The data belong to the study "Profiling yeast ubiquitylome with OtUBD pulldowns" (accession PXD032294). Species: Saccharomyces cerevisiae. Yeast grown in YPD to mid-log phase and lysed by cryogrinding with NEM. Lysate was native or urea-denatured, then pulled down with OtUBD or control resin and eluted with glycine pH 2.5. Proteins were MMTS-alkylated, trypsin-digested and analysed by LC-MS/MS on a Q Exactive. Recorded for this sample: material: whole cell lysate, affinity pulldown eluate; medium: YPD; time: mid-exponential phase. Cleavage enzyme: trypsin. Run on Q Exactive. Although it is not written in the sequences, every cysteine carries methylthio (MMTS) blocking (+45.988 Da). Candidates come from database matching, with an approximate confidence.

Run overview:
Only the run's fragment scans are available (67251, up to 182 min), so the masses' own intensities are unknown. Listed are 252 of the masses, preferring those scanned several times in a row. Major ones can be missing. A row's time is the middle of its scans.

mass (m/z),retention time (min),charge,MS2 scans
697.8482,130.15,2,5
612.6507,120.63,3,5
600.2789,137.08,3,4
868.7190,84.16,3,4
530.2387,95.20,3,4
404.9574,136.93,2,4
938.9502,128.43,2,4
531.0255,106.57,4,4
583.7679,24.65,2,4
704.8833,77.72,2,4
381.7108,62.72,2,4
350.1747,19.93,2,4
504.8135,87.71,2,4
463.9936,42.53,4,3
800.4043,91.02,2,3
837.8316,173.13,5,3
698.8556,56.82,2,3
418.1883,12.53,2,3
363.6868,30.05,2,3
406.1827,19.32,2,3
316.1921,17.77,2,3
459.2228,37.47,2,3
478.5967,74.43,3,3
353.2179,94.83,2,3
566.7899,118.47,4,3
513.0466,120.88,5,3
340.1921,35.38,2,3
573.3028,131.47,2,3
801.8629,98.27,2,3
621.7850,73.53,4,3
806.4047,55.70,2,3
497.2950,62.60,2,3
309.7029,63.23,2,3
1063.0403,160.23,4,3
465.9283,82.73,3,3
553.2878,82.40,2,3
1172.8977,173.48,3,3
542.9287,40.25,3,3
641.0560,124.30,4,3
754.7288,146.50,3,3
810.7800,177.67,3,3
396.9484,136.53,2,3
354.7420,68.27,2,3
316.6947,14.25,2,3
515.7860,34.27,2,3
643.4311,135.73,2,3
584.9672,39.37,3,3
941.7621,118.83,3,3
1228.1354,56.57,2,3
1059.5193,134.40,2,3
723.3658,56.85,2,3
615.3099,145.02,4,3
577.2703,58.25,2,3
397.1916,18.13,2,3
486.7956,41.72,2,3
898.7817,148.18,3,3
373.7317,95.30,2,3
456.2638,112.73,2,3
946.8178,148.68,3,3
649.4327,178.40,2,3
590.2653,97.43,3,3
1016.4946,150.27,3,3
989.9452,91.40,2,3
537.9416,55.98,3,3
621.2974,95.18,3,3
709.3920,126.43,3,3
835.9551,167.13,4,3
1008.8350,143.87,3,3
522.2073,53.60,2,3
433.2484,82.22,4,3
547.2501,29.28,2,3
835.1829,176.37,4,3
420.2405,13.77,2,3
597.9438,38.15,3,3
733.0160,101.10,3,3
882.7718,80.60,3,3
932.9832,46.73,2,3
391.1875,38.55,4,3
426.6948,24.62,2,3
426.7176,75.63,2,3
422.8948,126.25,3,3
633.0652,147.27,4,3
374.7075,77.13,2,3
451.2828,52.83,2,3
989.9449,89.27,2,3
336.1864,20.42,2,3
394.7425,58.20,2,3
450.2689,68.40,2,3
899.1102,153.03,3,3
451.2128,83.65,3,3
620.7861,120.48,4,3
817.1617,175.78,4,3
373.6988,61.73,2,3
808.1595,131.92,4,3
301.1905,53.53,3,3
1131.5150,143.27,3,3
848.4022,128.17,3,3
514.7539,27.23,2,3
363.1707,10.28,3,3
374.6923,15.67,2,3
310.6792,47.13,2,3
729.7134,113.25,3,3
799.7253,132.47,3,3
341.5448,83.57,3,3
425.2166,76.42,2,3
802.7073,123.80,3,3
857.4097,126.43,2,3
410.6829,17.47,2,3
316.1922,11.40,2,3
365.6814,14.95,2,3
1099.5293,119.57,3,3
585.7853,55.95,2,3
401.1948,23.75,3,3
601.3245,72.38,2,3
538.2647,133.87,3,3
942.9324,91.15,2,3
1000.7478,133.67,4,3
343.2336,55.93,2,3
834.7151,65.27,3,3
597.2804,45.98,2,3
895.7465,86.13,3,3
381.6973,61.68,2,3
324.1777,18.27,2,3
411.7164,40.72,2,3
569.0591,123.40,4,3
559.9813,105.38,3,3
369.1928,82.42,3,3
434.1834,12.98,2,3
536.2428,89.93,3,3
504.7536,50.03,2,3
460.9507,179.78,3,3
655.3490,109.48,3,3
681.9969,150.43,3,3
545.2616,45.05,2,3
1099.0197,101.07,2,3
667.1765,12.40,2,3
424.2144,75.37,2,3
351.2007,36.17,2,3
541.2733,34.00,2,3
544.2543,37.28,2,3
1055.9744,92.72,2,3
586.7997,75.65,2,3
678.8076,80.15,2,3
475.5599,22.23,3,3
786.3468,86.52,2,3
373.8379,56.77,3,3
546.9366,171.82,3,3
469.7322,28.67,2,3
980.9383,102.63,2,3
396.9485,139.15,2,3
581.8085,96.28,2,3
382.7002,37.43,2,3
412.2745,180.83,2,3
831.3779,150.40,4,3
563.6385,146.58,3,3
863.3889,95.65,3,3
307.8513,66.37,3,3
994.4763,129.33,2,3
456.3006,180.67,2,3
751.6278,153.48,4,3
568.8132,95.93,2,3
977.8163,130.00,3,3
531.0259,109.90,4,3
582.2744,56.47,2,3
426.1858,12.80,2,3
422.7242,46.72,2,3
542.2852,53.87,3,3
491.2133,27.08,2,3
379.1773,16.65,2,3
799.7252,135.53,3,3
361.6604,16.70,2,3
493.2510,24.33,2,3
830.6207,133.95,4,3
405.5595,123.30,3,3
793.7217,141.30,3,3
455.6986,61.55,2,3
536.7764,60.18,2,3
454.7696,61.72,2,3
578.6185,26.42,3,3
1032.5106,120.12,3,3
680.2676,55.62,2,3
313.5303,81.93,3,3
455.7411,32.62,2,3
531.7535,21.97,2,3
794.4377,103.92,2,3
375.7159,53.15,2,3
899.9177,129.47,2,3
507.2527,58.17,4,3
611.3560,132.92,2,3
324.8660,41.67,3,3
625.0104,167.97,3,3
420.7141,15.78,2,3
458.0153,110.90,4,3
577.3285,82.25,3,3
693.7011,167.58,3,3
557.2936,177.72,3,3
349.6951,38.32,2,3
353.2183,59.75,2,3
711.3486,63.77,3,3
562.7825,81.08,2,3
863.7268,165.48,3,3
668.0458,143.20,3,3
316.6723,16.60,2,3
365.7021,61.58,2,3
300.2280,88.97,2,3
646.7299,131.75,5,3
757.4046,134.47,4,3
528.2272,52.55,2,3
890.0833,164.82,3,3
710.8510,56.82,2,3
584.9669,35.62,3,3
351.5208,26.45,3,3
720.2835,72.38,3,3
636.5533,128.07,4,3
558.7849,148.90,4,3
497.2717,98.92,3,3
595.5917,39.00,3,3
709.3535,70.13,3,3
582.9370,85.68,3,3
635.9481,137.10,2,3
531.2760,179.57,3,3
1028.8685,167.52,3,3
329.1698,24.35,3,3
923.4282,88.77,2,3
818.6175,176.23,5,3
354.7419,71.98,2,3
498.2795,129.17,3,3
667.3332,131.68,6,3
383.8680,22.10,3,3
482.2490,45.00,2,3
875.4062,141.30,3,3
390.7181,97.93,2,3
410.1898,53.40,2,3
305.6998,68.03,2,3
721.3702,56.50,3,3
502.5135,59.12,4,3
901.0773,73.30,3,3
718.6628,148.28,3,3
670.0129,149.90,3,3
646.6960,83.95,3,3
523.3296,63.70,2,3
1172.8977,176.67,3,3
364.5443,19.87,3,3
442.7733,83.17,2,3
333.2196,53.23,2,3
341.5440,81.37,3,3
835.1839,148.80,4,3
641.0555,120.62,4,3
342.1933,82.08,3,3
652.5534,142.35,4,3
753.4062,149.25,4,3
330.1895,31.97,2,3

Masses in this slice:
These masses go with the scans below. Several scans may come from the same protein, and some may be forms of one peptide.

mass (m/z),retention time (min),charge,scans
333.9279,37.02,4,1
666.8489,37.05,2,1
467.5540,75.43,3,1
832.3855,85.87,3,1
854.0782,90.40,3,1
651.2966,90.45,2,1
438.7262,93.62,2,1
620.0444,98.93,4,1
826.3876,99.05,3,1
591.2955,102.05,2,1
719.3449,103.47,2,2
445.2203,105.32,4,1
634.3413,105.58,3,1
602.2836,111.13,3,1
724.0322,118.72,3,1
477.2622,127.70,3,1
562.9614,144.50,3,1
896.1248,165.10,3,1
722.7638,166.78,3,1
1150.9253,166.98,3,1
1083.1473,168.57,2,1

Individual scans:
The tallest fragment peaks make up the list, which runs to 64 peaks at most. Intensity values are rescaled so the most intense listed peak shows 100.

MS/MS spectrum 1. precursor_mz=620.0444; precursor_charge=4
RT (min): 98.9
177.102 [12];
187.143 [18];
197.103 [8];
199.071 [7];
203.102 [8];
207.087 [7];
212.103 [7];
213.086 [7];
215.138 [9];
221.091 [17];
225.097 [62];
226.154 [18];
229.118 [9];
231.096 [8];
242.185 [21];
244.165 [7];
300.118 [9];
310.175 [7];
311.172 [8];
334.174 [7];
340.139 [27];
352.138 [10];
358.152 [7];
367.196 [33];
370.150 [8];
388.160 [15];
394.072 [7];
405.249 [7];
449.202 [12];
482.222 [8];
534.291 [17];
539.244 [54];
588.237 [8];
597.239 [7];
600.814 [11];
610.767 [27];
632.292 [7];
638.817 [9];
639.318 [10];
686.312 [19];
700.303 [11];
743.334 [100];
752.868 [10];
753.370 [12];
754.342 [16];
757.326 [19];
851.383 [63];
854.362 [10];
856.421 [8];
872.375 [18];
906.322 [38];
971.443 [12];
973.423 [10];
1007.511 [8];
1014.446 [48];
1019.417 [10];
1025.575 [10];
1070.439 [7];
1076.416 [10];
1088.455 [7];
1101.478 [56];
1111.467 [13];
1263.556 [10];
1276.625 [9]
Peptide: LKYEPKPDSSMLDTEGFGDGYK (secure)
Source protein: Serine/threonine-protein kinase RIO2 (RIO2, P40160)
Interpreted peaks:
743.334 → y7
539.244 → y5
367.196 → y3
242.185 → b2
686.312 → y6
872.375 → y8
534.291 → b4
753.370 → b13^2+ isotope
639.318 → b11^2+ isotope
973.423 → y9
752.868 → b13^2+
854.362 → y8-18
638.817 → b11^2+
300.118 → internal PDS
1276.625 → b11
482.222 → y4
1088.455 → y10
310.175 → y2
405.249 → b3
1070.439 → y10-18

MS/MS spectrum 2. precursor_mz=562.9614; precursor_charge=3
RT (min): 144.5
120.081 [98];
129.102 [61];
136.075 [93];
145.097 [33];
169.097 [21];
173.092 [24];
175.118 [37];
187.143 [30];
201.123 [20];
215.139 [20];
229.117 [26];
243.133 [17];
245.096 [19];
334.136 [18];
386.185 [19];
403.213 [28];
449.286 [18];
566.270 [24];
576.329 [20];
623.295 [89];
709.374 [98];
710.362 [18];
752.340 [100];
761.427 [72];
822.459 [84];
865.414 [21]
Peptide: HIVVMELIEGYPMR (secure)
Source protein: Serine/threonine-protein kinase RIO2 (RIO2, P40160)
Interpreted peaks:
752.340 → y6
709.374 → b6
136.075 → imm. Y
623.295 → y5
822.459 → b7
175.118 → y1
403.213 → y3
566.270 → y4
865.414 → y7
215.139 → internal EL-28
386.185 → y3-17
710.362 → y12-17^2+
449.286 → b4
243.133 → internal EL

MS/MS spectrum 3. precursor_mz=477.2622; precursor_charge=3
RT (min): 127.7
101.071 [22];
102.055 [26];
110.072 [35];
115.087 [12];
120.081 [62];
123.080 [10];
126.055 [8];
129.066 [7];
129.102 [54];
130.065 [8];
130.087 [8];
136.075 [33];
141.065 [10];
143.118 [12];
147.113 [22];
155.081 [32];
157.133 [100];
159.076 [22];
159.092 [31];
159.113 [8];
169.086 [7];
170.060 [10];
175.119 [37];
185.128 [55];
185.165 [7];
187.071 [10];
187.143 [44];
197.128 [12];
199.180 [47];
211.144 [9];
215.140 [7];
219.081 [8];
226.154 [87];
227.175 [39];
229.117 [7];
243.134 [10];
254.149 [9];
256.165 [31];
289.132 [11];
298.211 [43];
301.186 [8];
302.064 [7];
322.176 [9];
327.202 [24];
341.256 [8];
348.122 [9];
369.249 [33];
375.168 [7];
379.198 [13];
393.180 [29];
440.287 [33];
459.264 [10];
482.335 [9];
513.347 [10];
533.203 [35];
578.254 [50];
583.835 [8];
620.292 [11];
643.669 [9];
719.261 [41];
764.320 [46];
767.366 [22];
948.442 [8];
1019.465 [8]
Peptide: no peptide assigned

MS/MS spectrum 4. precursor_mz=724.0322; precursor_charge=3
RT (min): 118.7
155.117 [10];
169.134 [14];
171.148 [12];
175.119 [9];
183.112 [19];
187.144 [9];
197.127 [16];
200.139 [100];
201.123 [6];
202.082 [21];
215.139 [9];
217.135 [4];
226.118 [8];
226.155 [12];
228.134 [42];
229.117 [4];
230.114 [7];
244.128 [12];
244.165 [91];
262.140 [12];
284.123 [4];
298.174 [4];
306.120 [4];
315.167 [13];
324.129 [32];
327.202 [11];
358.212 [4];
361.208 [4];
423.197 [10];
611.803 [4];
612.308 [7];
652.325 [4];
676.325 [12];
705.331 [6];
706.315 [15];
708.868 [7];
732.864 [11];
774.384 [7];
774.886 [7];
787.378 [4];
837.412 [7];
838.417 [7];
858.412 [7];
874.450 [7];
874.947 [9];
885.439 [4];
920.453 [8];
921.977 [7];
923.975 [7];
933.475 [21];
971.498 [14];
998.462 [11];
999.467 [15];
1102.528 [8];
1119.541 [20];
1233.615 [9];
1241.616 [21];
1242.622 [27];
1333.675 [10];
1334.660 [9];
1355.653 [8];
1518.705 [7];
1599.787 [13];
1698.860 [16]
Peptide: DAHVDSVLTLGEPFRGDVDK (probable)
Source protein: Atypical kinase COQ8, mitochondrial (COQ8, P27697)
Interpreted peaks:
324.129 → b3
933.475 → y8
1119.541 → y10
706.315 → b7-18
244.128 → y2-18
262.140 → y2
423.197 → b4
1333.675 → y12
874.947 → y16^2+ isotope
1334.660 → b13
1102.528 → y10-17
920.453 → b9-18
838.417 → b8 isotope
874.450 → y16^2+
837.412 → b8
923.975 → y17^2+
306.120 → b3-18
284.123 → internal GEP
361.208 → y3

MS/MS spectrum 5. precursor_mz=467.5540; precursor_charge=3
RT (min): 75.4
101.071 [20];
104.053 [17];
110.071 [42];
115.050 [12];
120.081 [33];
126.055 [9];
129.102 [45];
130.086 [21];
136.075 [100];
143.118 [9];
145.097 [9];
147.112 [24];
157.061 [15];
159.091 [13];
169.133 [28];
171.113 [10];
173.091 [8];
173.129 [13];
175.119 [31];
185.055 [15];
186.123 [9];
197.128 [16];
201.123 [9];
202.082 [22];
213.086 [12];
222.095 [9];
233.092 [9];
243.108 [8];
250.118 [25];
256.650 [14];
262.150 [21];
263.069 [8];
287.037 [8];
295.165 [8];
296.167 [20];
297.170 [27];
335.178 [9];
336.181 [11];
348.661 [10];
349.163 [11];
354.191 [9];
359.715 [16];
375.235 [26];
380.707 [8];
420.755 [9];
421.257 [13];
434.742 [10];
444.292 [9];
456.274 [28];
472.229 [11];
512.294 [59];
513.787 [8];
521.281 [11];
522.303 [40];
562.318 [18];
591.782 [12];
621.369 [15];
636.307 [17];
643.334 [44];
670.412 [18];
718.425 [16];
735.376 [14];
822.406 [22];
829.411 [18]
Peptide: SNQGANWMHLSR (secure)
Source protein: Serine/threonine-protein kinase RIO2 (RIO2, P40160)
Interpreted peaks:
512.294 → y4
643.334 → y5
110.071 → imm. H
175.119 → y1
375.235 → y3
202.082 → b2
262.150 → y2
101.071 → imm. Q
829.411 → y6
104.053 → imm. M
185.055 → b2-17
256.650 → y4^2+
159.091 → imm. W
591.782 → y10-17^2+
472.229 → y7^2+
243.108 → internal GAN

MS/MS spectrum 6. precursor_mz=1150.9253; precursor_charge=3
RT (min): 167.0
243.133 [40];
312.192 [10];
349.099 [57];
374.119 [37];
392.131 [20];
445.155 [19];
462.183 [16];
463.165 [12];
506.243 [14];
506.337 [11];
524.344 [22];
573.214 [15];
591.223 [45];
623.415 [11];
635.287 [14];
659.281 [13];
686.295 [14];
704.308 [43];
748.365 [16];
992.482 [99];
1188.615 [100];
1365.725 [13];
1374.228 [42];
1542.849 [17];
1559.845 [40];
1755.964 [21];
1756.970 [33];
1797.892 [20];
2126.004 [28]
Peptide: ELCAQLPITVLVNNVGQSHSIPVPFLETEEK (probable)
Source protein: Very-long-chain 3-oxoacyl-CoA reductase (IFA38, P38286) (or a close relative)
Interpreted peaks:
1188.615 → y10
992.482 → y8
349.099 → internal CAQ
591.223 → b5
704.308 → b6
1374.228 → y25^2+
243.133 → b2
374.119 → b3-18
524.344 → internal PITVL
1797.892 → y16
392.131 → b3
445.155 → b4-18
748.365 → y6
462.183 → internal LCAQ
573.214 → b5-18
686.295 → b6-18
635.287 → y5
506.243 → y4
1365.725 → y25-17^2+
463.165 → b4
312.192 → internal PIT

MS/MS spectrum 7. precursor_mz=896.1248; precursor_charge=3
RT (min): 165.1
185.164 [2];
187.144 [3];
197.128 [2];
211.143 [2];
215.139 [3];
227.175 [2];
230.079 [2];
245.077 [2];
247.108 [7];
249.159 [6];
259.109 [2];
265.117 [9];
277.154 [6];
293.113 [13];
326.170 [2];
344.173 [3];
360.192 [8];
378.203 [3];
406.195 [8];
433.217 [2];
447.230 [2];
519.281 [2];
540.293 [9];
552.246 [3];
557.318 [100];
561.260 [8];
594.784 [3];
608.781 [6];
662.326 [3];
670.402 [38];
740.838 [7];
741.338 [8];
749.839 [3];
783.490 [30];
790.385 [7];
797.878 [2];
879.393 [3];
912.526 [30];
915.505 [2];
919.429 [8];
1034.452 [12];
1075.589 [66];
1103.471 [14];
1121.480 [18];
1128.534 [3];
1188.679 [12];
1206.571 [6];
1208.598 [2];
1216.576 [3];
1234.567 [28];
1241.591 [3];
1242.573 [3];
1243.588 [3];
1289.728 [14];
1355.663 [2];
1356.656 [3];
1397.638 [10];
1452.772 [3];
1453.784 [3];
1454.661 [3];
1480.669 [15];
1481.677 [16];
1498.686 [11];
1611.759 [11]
Peptide: RFEQTQEDSLYTIYELLPVWR (secure)
Source protein: Peroxisomal biogenesis factor 3 (PEX3, P28795)
Interpreted peaks:
557.318 → y4
1075.589 → y8
670.402 → y5
912.526 → y7
783.490 → y6
1234.567 → b10
1121.480 → b9
1481.677 → b12-17
1480.669 → b12-18
1289.728 → y10
1103.471 → b9-18
293.113 → internal YE
1188.679 → y9
1034.452 → b8
1611.759 → b13
1498.686 → b12
1397.638 → b11
540.293 → y4-17
265.117 → internal YT
406.195 → internal IYE
919.429 → b7
741.338 → b12-17^2+
360.192 → internal LYT-18
247.108 → internal YT-18
790.385 → b6
740.838 → b12-18^2+
1206.571 → a10
608.781 → b10-18^2+
249.159 → internal LY-28
277.154 → internal LY
1453.784 → y11 isotope
187.144 → internal TI-28
1216.576 → b10-18
749.839 → b12^2+
344.173 → y2-17
378.203 → internal LYT
662.326 → b5
552.246 → b9-18^2+
1452.772 → y11
215.139 → internal TI
879.393 → b14-17^2+
433.217 → b3
197.128 → internal PV
797.878 → b13-17^2+
519.281 → internal IYEL
227.175 → internal LL
211.143 → internal LP
245.077 → internal ED

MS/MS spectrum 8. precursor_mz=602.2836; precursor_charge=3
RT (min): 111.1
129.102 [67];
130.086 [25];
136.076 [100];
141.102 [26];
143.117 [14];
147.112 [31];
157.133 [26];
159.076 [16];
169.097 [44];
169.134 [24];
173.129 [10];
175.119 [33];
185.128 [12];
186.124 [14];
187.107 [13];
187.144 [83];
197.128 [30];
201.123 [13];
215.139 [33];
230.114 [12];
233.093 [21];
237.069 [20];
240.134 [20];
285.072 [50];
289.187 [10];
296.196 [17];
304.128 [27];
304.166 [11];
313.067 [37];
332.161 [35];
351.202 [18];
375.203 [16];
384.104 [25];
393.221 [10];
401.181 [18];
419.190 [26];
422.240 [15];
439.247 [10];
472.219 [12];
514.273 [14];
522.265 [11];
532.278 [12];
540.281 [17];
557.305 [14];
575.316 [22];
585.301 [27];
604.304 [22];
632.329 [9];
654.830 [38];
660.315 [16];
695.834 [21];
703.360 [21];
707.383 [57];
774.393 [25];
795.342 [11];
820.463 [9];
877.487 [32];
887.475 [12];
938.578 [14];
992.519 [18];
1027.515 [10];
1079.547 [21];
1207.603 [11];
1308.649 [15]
Peptide: YCAITGASDGIGKEFAR (secure)
Source protein: Very-long-chain 3-oxoacyl-CoA reductase (IFA38, P38286)
Interpreted peaks:
136.076 → imm. Y
707.383 → y6
285.072 → a2
654.830 → y13^2+
313.067 → b2
175.119 → y1
877.487 → y8
384.104 → b3
604.304 → y12^2+
1079.547 → y10
992.519 → y9
540.281 → y10^2+
1308.649 → y13
230.114 → internal TGA
1207.603 → y12
522.265 → y4
439.247 → y8^2+
393.221 → y3
820.463 → y7

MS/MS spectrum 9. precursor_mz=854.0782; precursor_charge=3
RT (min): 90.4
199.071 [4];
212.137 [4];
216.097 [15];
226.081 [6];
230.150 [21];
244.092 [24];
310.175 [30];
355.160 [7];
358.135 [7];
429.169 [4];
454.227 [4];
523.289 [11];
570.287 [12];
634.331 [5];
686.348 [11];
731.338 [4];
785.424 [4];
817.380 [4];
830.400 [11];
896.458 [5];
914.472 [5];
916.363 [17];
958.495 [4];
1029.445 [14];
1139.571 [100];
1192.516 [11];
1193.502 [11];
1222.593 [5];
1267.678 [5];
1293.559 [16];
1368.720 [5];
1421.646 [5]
Peptide: no reliable match

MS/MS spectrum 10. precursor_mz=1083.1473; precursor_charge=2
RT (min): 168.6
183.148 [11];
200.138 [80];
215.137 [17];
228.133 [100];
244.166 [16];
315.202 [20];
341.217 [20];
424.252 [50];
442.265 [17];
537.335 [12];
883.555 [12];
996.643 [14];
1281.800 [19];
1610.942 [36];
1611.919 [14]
Peptide: NIITINNTATLLITQIIAPK (probable)
Source protein: Very-long-chain 3-oxoacyl-CoA reductase (IFA38, P38286)
Interpreted peaks:
228.133 → b2
200.138 → a2
424.252 → b4-18
1610.942 → y15
341.217 → b3
315.202 → y3
1281.800 → y12
215.137 → internal IT
442.265 → b4
244.166 → y2
996.643 → y9
883.555 → y8
537.335 → b5-18

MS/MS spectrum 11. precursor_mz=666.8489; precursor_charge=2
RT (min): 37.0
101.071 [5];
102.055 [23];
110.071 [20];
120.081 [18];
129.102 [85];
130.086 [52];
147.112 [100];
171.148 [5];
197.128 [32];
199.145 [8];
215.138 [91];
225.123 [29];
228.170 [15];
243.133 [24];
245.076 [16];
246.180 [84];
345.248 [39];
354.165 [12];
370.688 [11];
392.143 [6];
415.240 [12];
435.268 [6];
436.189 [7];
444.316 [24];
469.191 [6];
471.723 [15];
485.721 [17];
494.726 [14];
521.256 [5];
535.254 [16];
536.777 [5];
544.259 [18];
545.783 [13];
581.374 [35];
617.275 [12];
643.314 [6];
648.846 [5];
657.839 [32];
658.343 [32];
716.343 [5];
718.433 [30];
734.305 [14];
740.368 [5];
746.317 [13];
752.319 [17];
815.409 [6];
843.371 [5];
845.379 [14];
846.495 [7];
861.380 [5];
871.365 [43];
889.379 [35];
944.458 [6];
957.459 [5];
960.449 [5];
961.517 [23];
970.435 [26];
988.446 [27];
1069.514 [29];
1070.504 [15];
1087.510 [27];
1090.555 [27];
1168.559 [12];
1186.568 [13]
Peptide: ELEDQHHVVVK (secure)
Source protein: Very-long-chain 3-oxoacyl-CoA reductase (IFA38, P38286) (or a close relative)
Interpreted peaks:
147.112 → y1
215.138 → a2
129.102 → y1-18
246.180 → y2
130.086 → y1-17
871.365 → b7-18
345.248 → y3
889.379 → b7
581.374 → y5
658.343 → prec-18^2+ isotope
657.839 → prec-18^2+
718.433 → y6
225.123 → b2-18
1090.555 → y9
988.446 → b8
1087.510 → b9
970.435 → b8-18
243.133 → b2
444.316 → y4
961.517 → y8
102.055 → a1
110.071 → imm. H
544.259 → b9^2+
752.319 → b6
485.721 → b8-18^2+
245.076 → internal ED
535.254 → b9-18^2+
228.170 → y2-18
494.726 → b8^2+
734.305 → b6-18
545.783 → y9^2+
354.165 → b3-18
1168.559 → b10-18
415.240 → y7-17^2+
199.145 → internal VV
436.189 → b7-18^2+
846.495 → y7
469.191 → b4-18
435.268 → internal HVVV
536.777 → y9-18^2+
861.380 → a7
171.148 → internal VV-28
960.449 → a8
101.071 → imm. Q

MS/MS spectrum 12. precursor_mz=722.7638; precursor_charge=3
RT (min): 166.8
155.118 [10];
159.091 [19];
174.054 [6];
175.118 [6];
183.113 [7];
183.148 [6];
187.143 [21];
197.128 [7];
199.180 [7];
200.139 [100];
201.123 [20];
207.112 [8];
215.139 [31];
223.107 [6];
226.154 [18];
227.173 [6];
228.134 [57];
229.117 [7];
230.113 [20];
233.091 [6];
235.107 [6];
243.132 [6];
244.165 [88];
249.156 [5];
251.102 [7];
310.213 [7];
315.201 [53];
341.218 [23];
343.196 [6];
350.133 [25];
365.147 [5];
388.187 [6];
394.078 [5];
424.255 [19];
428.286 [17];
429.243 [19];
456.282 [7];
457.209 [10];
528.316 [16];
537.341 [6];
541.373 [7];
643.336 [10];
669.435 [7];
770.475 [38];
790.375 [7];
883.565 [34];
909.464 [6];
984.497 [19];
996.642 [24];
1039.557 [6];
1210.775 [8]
Peptide: NIITINNTATLLITQIIAPK isolated at M+1 (favoured); or DIITINNTATLLITQIIAPK (outside chance)
The evidence is split between these peptides.
Source protein: Very-long-chain 3-oxoacyl-CoA reductase (IFA38, P38286), if the peptide is right
Interpreted peaks (best match):
200.139 → a2
244.165 → y2
228.134 → b2
315.201 → y3
770.475 → y7
883.565 → y8
215.139 → internal IT
996.642 → y9
341.218 → b3
187.143 → internal IT-28
230.113 → internal TQ
424.255 → b4-18
226.154 → y2-18
428.286 → y4
1210.775 → y11
199.180 → internal II-28
669.435 → y6
541.373 → y5
197.128 → internal IT-18
456.282 → internal LITQ
343.196 → internal ITQ
537.341 → b5-18
227.173 → internal II

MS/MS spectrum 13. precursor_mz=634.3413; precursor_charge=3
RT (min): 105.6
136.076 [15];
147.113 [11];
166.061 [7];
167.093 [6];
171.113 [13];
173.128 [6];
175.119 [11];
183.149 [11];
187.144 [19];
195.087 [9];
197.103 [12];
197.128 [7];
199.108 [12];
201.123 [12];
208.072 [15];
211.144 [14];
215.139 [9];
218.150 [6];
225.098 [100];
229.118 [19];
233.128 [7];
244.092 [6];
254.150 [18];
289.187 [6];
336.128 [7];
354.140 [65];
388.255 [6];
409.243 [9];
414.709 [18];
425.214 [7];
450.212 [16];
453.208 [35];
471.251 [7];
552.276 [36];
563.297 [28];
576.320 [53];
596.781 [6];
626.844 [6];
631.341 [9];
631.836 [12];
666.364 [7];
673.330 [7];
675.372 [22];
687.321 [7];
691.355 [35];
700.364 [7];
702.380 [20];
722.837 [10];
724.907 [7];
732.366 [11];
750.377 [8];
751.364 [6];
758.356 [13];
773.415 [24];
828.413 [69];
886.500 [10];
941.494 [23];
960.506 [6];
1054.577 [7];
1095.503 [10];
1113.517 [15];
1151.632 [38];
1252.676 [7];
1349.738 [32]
Peptide: SHEVVPTPLIHQISGMR (secure)
Source protein: Serine/threonine-protein kinase RIO2 (RIO2, P40160)
Interpreted peaks:
225.098 → b2
828.413 → y7
354.140 → b3
576.320 → y10^2+
1151.632 → y10
552.276 → b5
453.208 → b4
691.355 → y6
1349.738 → y12
563.297 → y5
941.494 → y8
675.372 → y12^2+
229.118 → internal EV
414.709 → y7^2+
450.212 → y4
211.144 → internal PL
171.113 → internal PT-28
197.103 → a2
201.123 → internal IS
199.108 → internal PT
183.149 → internal PL-28
175.119 → y1
732.366 → b7-18
409.243 → internal PTPL
750.377 → b7
425.214 → a4
197.128 → internal VP
666.364 → y12-18^2+
471.251 → y8^2+
1054.577 → y9
336.128 → b3-18
724.907 → y13^2+
1252.676 → y11
173.128 → internal IS-28
626.844 → y11^2+
960.506 → b9

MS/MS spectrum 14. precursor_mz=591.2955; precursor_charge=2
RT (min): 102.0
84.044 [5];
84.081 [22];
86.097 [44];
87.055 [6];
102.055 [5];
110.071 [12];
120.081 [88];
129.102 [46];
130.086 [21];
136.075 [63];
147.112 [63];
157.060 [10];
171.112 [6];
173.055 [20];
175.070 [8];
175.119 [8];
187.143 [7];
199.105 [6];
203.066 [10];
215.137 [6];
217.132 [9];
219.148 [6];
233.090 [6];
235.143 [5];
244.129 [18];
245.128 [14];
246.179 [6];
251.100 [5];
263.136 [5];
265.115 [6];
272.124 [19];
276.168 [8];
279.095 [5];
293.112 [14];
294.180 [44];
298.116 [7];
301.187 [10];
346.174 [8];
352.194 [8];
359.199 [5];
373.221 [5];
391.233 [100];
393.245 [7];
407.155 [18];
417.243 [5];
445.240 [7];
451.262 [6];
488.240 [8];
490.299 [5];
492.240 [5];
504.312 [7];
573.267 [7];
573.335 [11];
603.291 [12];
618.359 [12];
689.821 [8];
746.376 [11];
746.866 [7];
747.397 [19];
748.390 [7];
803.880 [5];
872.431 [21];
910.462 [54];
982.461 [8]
Peptide: DGVYENIPFK (secure)
Source protein: Cytochrome c oxidase subunit 8, mitochondrial (COX8, P04039)
Interpreted peaks:
391.233 → y3
120.081 → imm. F
147.112 → y1
136.075 → imm. Y
910.462 → y7
129.102 → y1-18
86.097 → imm. L/I
294.180 → y2
84.081 → imm. K-17
130.086 → y1-17
173.055 → b2
272.124 → b3
747.397 → y6
407.155 → internal YEN
244.129 → a3
293.112 → internal YE
245.128 → internal PF
618.359 → y5
217.132 → internal PF-28
276.168 → y2-18
504.312 → y4
265.115 → internal YE-28
87.055 → imm. N
263.136 → internal VY
373.221 → y3-18
235.143 → internal VY-28
102.055 → imm. E
84.044 → imm. E-18

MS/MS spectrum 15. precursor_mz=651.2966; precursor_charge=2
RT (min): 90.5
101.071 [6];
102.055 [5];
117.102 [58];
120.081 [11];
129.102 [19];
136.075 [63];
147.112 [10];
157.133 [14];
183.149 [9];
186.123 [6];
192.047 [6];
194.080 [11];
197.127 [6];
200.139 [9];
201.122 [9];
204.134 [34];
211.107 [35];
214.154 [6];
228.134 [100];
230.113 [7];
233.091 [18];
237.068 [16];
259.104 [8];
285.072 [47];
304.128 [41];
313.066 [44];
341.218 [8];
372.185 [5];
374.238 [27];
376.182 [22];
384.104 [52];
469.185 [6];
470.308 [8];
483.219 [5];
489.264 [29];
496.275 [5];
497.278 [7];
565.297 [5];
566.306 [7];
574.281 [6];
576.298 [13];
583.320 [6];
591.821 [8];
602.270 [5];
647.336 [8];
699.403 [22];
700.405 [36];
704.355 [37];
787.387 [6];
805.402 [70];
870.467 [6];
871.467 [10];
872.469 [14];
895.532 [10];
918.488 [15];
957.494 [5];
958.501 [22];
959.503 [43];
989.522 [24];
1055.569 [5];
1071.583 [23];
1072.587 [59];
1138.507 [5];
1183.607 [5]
Relative to scan 8, this peptide measures about 503.25 Da lighter. Shared peaks include scan 8's b2 and b3. Moved by the same mass: that scan's y6 to 204.134 (y2 here), y8 to 374.238 (y4 here), y9 to 489.264 (y5 here), y10 to 576.298 (y6 here), y12 to 704.355 (y8 here).
Peptide: YCAITGASDGIGK (secure)
Source protein: Very-long-chain 3-oxoacyl-CoA reductase (IFA38, P38286)
Interpreted peaks:
228.134 → internal GIG
805.402 → y9
136.075 → imm. Y
384.104 → b3
285.072 → a2
313.066 → b2
704.355 → y8
204.134 → y2
489.264 → y5
374.238 → y4
989.522 → y11
129.102 → y1-18
918.488 → y10
576.298 → y6
147.112 → y1
647.336 → y7
230.113 → internal TGA
787.387 → y9-18
186.123 → y2-18

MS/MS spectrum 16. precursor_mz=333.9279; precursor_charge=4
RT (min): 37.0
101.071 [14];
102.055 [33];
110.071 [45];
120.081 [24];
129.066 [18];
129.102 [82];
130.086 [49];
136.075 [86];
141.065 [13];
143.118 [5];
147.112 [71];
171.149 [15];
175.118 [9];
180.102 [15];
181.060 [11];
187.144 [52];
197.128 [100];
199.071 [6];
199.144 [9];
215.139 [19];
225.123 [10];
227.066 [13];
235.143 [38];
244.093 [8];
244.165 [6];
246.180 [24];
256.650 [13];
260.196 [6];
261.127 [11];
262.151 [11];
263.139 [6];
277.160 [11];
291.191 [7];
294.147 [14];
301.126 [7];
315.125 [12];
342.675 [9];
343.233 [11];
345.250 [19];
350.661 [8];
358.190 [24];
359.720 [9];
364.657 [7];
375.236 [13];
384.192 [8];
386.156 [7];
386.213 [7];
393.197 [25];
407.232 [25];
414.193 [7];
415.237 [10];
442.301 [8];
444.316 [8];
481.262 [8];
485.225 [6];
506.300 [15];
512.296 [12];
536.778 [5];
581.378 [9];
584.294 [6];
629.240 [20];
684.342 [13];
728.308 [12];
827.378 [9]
Same neutral mass as scan 11, at another charge and at about the same time. Recurring here: scan 11's y1, y2, y3, y4 and y5.
Peptide: ELEDQHHVVVK (secure)
Source protein: Very-long-chain 3-oxoacyl-CoA reductase (IFA38, P38286) (or a close relative)
Interpreted peaks:
129.102 → y1-18
147.112 → y1
130.086 → y1-17
110.071 → imm. H
102.055 → a1
246.180 → y2
215.139 → a2
345.250 → y3
101.071 → imm. Q
415.237 → y7-17^2+
225.123 → b2-18
359.720 → y6^2+
581.378 → y5
444.316 → y4
481.262 → y8^2+
291.191 → y5^2+
536.778 → y9-18^2+

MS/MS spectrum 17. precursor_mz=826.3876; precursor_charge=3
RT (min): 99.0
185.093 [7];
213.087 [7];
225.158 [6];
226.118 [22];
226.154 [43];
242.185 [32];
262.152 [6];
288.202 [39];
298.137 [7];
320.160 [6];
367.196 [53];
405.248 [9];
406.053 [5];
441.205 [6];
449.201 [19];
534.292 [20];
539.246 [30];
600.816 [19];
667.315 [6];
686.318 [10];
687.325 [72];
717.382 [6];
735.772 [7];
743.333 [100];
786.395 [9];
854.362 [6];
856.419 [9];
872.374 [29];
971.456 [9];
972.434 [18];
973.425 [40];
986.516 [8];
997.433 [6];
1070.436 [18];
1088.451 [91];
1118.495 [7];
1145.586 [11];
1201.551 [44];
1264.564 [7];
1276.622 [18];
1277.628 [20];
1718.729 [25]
The same neutral mass as scan 1, at another charge and at about the same time. The peaks in common include that scan's b11, y3, y5, y6, y7, y8, y9 and y10.
Peptide: LKYEPKPDSSMLDTEGFGDGYK (secure)
Source protein: Serine/threonine-protein kinase RIO2 (RIO2, P40160)
Interpreted peaks:
743.333 → y7
1088.451 → y10
367.196 → y3
1201.551 → y11
226.154 → internal PK
973.425 → y9
242.185 → b2
539.246 → y5
872.374 → y8
1718.729 → y16
534.292 → b4
1277.628 → b11 isotope
1276.622 → b11
1070.436 → y10-18
972.434 → y18^2+
1145.586 → b10
686.318 → y6
405.248 → b3
1118.495 → y20^2+
213.087 → internal PD
185.093 → internal PD-28
854.362 → y8-18
225.158 → b2-17

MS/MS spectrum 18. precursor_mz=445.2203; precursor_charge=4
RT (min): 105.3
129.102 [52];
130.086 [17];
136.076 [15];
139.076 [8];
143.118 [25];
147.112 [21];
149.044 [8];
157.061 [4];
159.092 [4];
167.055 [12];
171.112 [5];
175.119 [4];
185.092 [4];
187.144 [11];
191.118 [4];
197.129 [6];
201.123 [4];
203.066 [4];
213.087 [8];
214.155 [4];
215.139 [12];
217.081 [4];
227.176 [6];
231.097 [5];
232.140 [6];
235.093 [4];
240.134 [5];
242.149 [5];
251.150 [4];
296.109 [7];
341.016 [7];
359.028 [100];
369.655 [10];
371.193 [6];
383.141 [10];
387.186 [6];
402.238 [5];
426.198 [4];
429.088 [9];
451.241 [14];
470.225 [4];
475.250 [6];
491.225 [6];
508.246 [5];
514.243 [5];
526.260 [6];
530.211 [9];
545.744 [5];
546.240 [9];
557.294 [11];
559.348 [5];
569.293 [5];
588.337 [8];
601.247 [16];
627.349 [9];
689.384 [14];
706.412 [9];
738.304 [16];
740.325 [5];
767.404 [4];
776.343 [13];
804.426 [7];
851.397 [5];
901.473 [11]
Peptide: AVKEELQEIHAFSCK (secure)
Source protein: BolA-like protein 2 (BOL2, P53082)
Interpreted peaks:
129.102 → y1-18
143.118 → a2
147.112 → y1
130.086 → y1-17
601.247 → y5
738.304 → y6
557.294 → b5
369.655 → y6^2+
383.141 → y3
530.211 → y4
546.240 → y9-17^2+
296.109 → y2
371.193 → internal ELQ
387.186 → internal KEE
171.112 → b2
851.397 → y7
545.744 → y9-18^2+
740.325 → y12^2+
426.198 → y7^2+

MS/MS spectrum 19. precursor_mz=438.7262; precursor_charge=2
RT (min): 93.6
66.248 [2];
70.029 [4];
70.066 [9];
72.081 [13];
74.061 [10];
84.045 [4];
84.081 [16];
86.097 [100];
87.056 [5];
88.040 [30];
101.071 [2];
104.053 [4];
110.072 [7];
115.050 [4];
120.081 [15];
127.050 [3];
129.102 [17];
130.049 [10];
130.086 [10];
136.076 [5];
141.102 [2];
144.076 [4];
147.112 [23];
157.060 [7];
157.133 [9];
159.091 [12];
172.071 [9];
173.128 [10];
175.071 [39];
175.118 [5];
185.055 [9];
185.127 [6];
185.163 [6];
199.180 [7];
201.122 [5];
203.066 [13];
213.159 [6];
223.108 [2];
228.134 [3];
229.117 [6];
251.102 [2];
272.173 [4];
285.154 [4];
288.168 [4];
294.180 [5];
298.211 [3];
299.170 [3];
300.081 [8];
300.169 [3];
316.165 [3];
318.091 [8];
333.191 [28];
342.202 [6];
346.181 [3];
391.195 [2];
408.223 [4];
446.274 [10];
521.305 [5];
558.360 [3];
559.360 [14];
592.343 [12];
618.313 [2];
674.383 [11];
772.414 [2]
Peptide: DSDLLWK (secure)
Source protein: Ceramide synthase LAG1 (LAG1, P38703)
Interpreted peaks:
86.097 → imm. L/I
175.071 → a2
88.040 → a1
333.191 → y2
147.112 → y1
129.102 → y1-18
84.081 → imm. K-17
559.360 → y4
203.066 → b2
159.091 → imm. W
674.383 → y5
130.086 → y1-17
446.274 → y3
185.055 → b2-18
318.091 → b3
300.081 → b3-18
342.202 → internal DLL
229.117 → internal DL
201.122 → internal DL-28
272.173 → internal LW-28
300.169 → internal LW
316.165 → y2-17
Probable co-eluting peptide: NGLALNFK, 2+, precursor 438.75. Ions: b2 172.071, b3 285.154, y2 294.180, y3 408.223, y4 521.305, y5 592.343

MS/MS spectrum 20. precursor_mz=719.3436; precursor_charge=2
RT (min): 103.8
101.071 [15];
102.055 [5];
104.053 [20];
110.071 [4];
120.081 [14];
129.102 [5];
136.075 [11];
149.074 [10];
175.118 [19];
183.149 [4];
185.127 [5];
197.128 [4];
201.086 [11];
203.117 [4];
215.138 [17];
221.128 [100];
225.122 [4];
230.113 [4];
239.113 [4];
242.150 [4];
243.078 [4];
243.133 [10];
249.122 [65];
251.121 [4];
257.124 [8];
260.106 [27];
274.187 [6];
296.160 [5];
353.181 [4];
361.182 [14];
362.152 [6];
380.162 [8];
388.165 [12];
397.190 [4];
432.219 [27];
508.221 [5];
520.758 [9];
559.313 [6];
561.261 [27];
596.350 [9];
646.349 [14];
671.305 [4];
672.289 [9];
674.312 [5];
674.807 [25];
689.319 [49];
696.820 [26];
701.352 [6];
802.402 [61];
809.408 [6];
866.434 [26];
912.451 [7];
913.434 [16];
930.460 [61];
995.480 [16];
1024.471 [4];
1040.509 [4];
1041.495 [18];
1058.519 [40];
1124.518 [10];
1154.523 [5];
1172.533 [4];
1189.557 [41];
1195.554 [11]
Peptide: TFMQQLQEAGER (secure)
Source protein: Very-long-chain 3-oxoacyl-CoA reductase (IFA38, P38286) (or a close relative)
Interpreted peaks:
221.128 → a2
249.122 → b2
930.460 → y8
802.402 → y7
689.319 → y6
1189.557 → y10
1058.519 → y9
260.106 → internal MQ
561.261 → y5
432.219 → y4
104.053 → imm. M
175.118 → y1
1041.495 → y9-17
913.434 → y8-17
101.071 → imm. Q
120.081 → imm. F
361.182 → y3
388.165 → internal MQQ
201.086 → internal EA
672.289 → y6-17
520.758 → y9-18^2+
257.124 → internal QQ
380.162 → b3
912.451 → y8-18
362.152 → b3-18
102.055 → imm. E
508.221 → b4
1040.509 → y9-18
242.150 → internal QL
1172.533 → y10-17
671.305 → y6-18

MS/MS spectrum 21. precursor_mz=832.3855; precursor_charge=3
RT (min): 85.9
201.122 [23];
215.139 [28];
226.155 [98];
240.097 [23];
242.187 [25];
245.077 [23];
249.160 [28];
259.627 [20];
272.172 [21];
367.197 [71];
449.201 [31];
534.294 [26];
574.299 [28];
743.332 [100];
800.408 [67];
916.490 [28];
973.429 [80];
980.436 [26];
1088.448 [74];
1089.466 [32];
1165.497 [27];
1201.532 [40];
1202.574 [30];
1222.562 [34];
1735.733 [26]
Peptide: LKYEPKPDSSM[Oxidation]LDTEGFGDGYK isolated at M+2 (probable)
Source protein: Serine/threonine-protein kinase RIO2 (RIO2, P40160)
Interpreted peaks:
743.332 → y7
226.155 → internal PK
973.429 → y9
1088.448 → y10
367.197 → y3
1201.532 → y11
1165.497 → b21-17^2+
980.436 → y18^2+
534.294 → b4
242.187 → b2

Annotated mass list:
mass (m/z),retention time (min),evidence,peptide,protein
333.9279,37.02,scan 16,ELEDQHHVVVK,IFA38 (or a close relative)
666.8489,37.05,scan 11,ELEDQHHVVVK,IFA38 (or a close relative)
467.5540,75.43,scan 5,SNQGANWMHLSR,RIO2
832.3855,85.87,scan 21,LKYEPKPDSSM[Oxidation]LDTEGFGDGYK isolated at M+2,RIO2
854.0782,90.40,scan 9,unlabelled,-
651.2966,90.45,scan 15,YCAITGASDGIGK,IFA38
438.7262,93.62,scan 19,DSDLLWK,LAG1
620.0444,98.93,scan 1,LKYEPKPDSSMLDTEGFGDGYK,RIO2
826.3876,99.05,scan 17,LKYEPKPDSSMLDTEGFGDGYK,RIO2
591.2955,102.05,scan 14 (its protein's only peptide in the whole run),DGVYENIPFK,COX8 (rests on one peptide)
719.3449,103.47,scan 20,TFMQQLQEAGER,IFA38 (or a close relative)
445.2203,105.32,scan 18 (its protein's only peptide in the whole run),AVKEELQEIHAFSCK,BOL2 (rests on one peptide)
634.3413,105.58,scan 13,SHEVVPTPLIHQISGMR,RIO2
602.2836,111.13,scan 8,YCAITGASDGIGKEFAR,IFA38
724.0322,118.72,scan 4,DAHVDSVLTLGEPFRGDVDK,COQ8
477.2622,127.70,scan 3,unlabelled,-
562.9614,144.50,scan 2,HIVVMELIEGYPMR,RIO2
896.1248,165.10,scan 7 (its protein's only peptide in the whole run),RFEQTQEDSLYTIYELLPVWR,PEX3 (rests on one peptide)
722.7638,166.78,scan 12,NIITINNTATLLITQIIAPK isolated at M+1 (uncertain),"IFA38, if the peptide is right"
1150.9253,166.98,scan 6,ELCAQLPITVLVNNVGQSHSIPVPFLETEEK,IFA38 (or a close relative)
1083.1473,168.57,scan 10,NIITINNTATLLITQIIAPK,IFA38

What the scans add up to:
- Scans 1, 2, 5, 13, 17 and 21: 4 peptides of Serine/threonine-protein kinase RIO2 (RIO2, P40160). These scans cover residues 28-44, 145-156, 185-198 and 284-305 of its 425 residues.
- Scans 6, 8, 10, 11, 15, 16 and 20: 6 peptides of Very-long-chain 3-oxoacyl-CoA reductase (IFA38, P38286). These scans cover residues 2-13, 64-80, 105-115, 134-164 and 168-187 of its 347 residues. 3 of the peptides could also come from a close relative. Scan 12 may belong here too.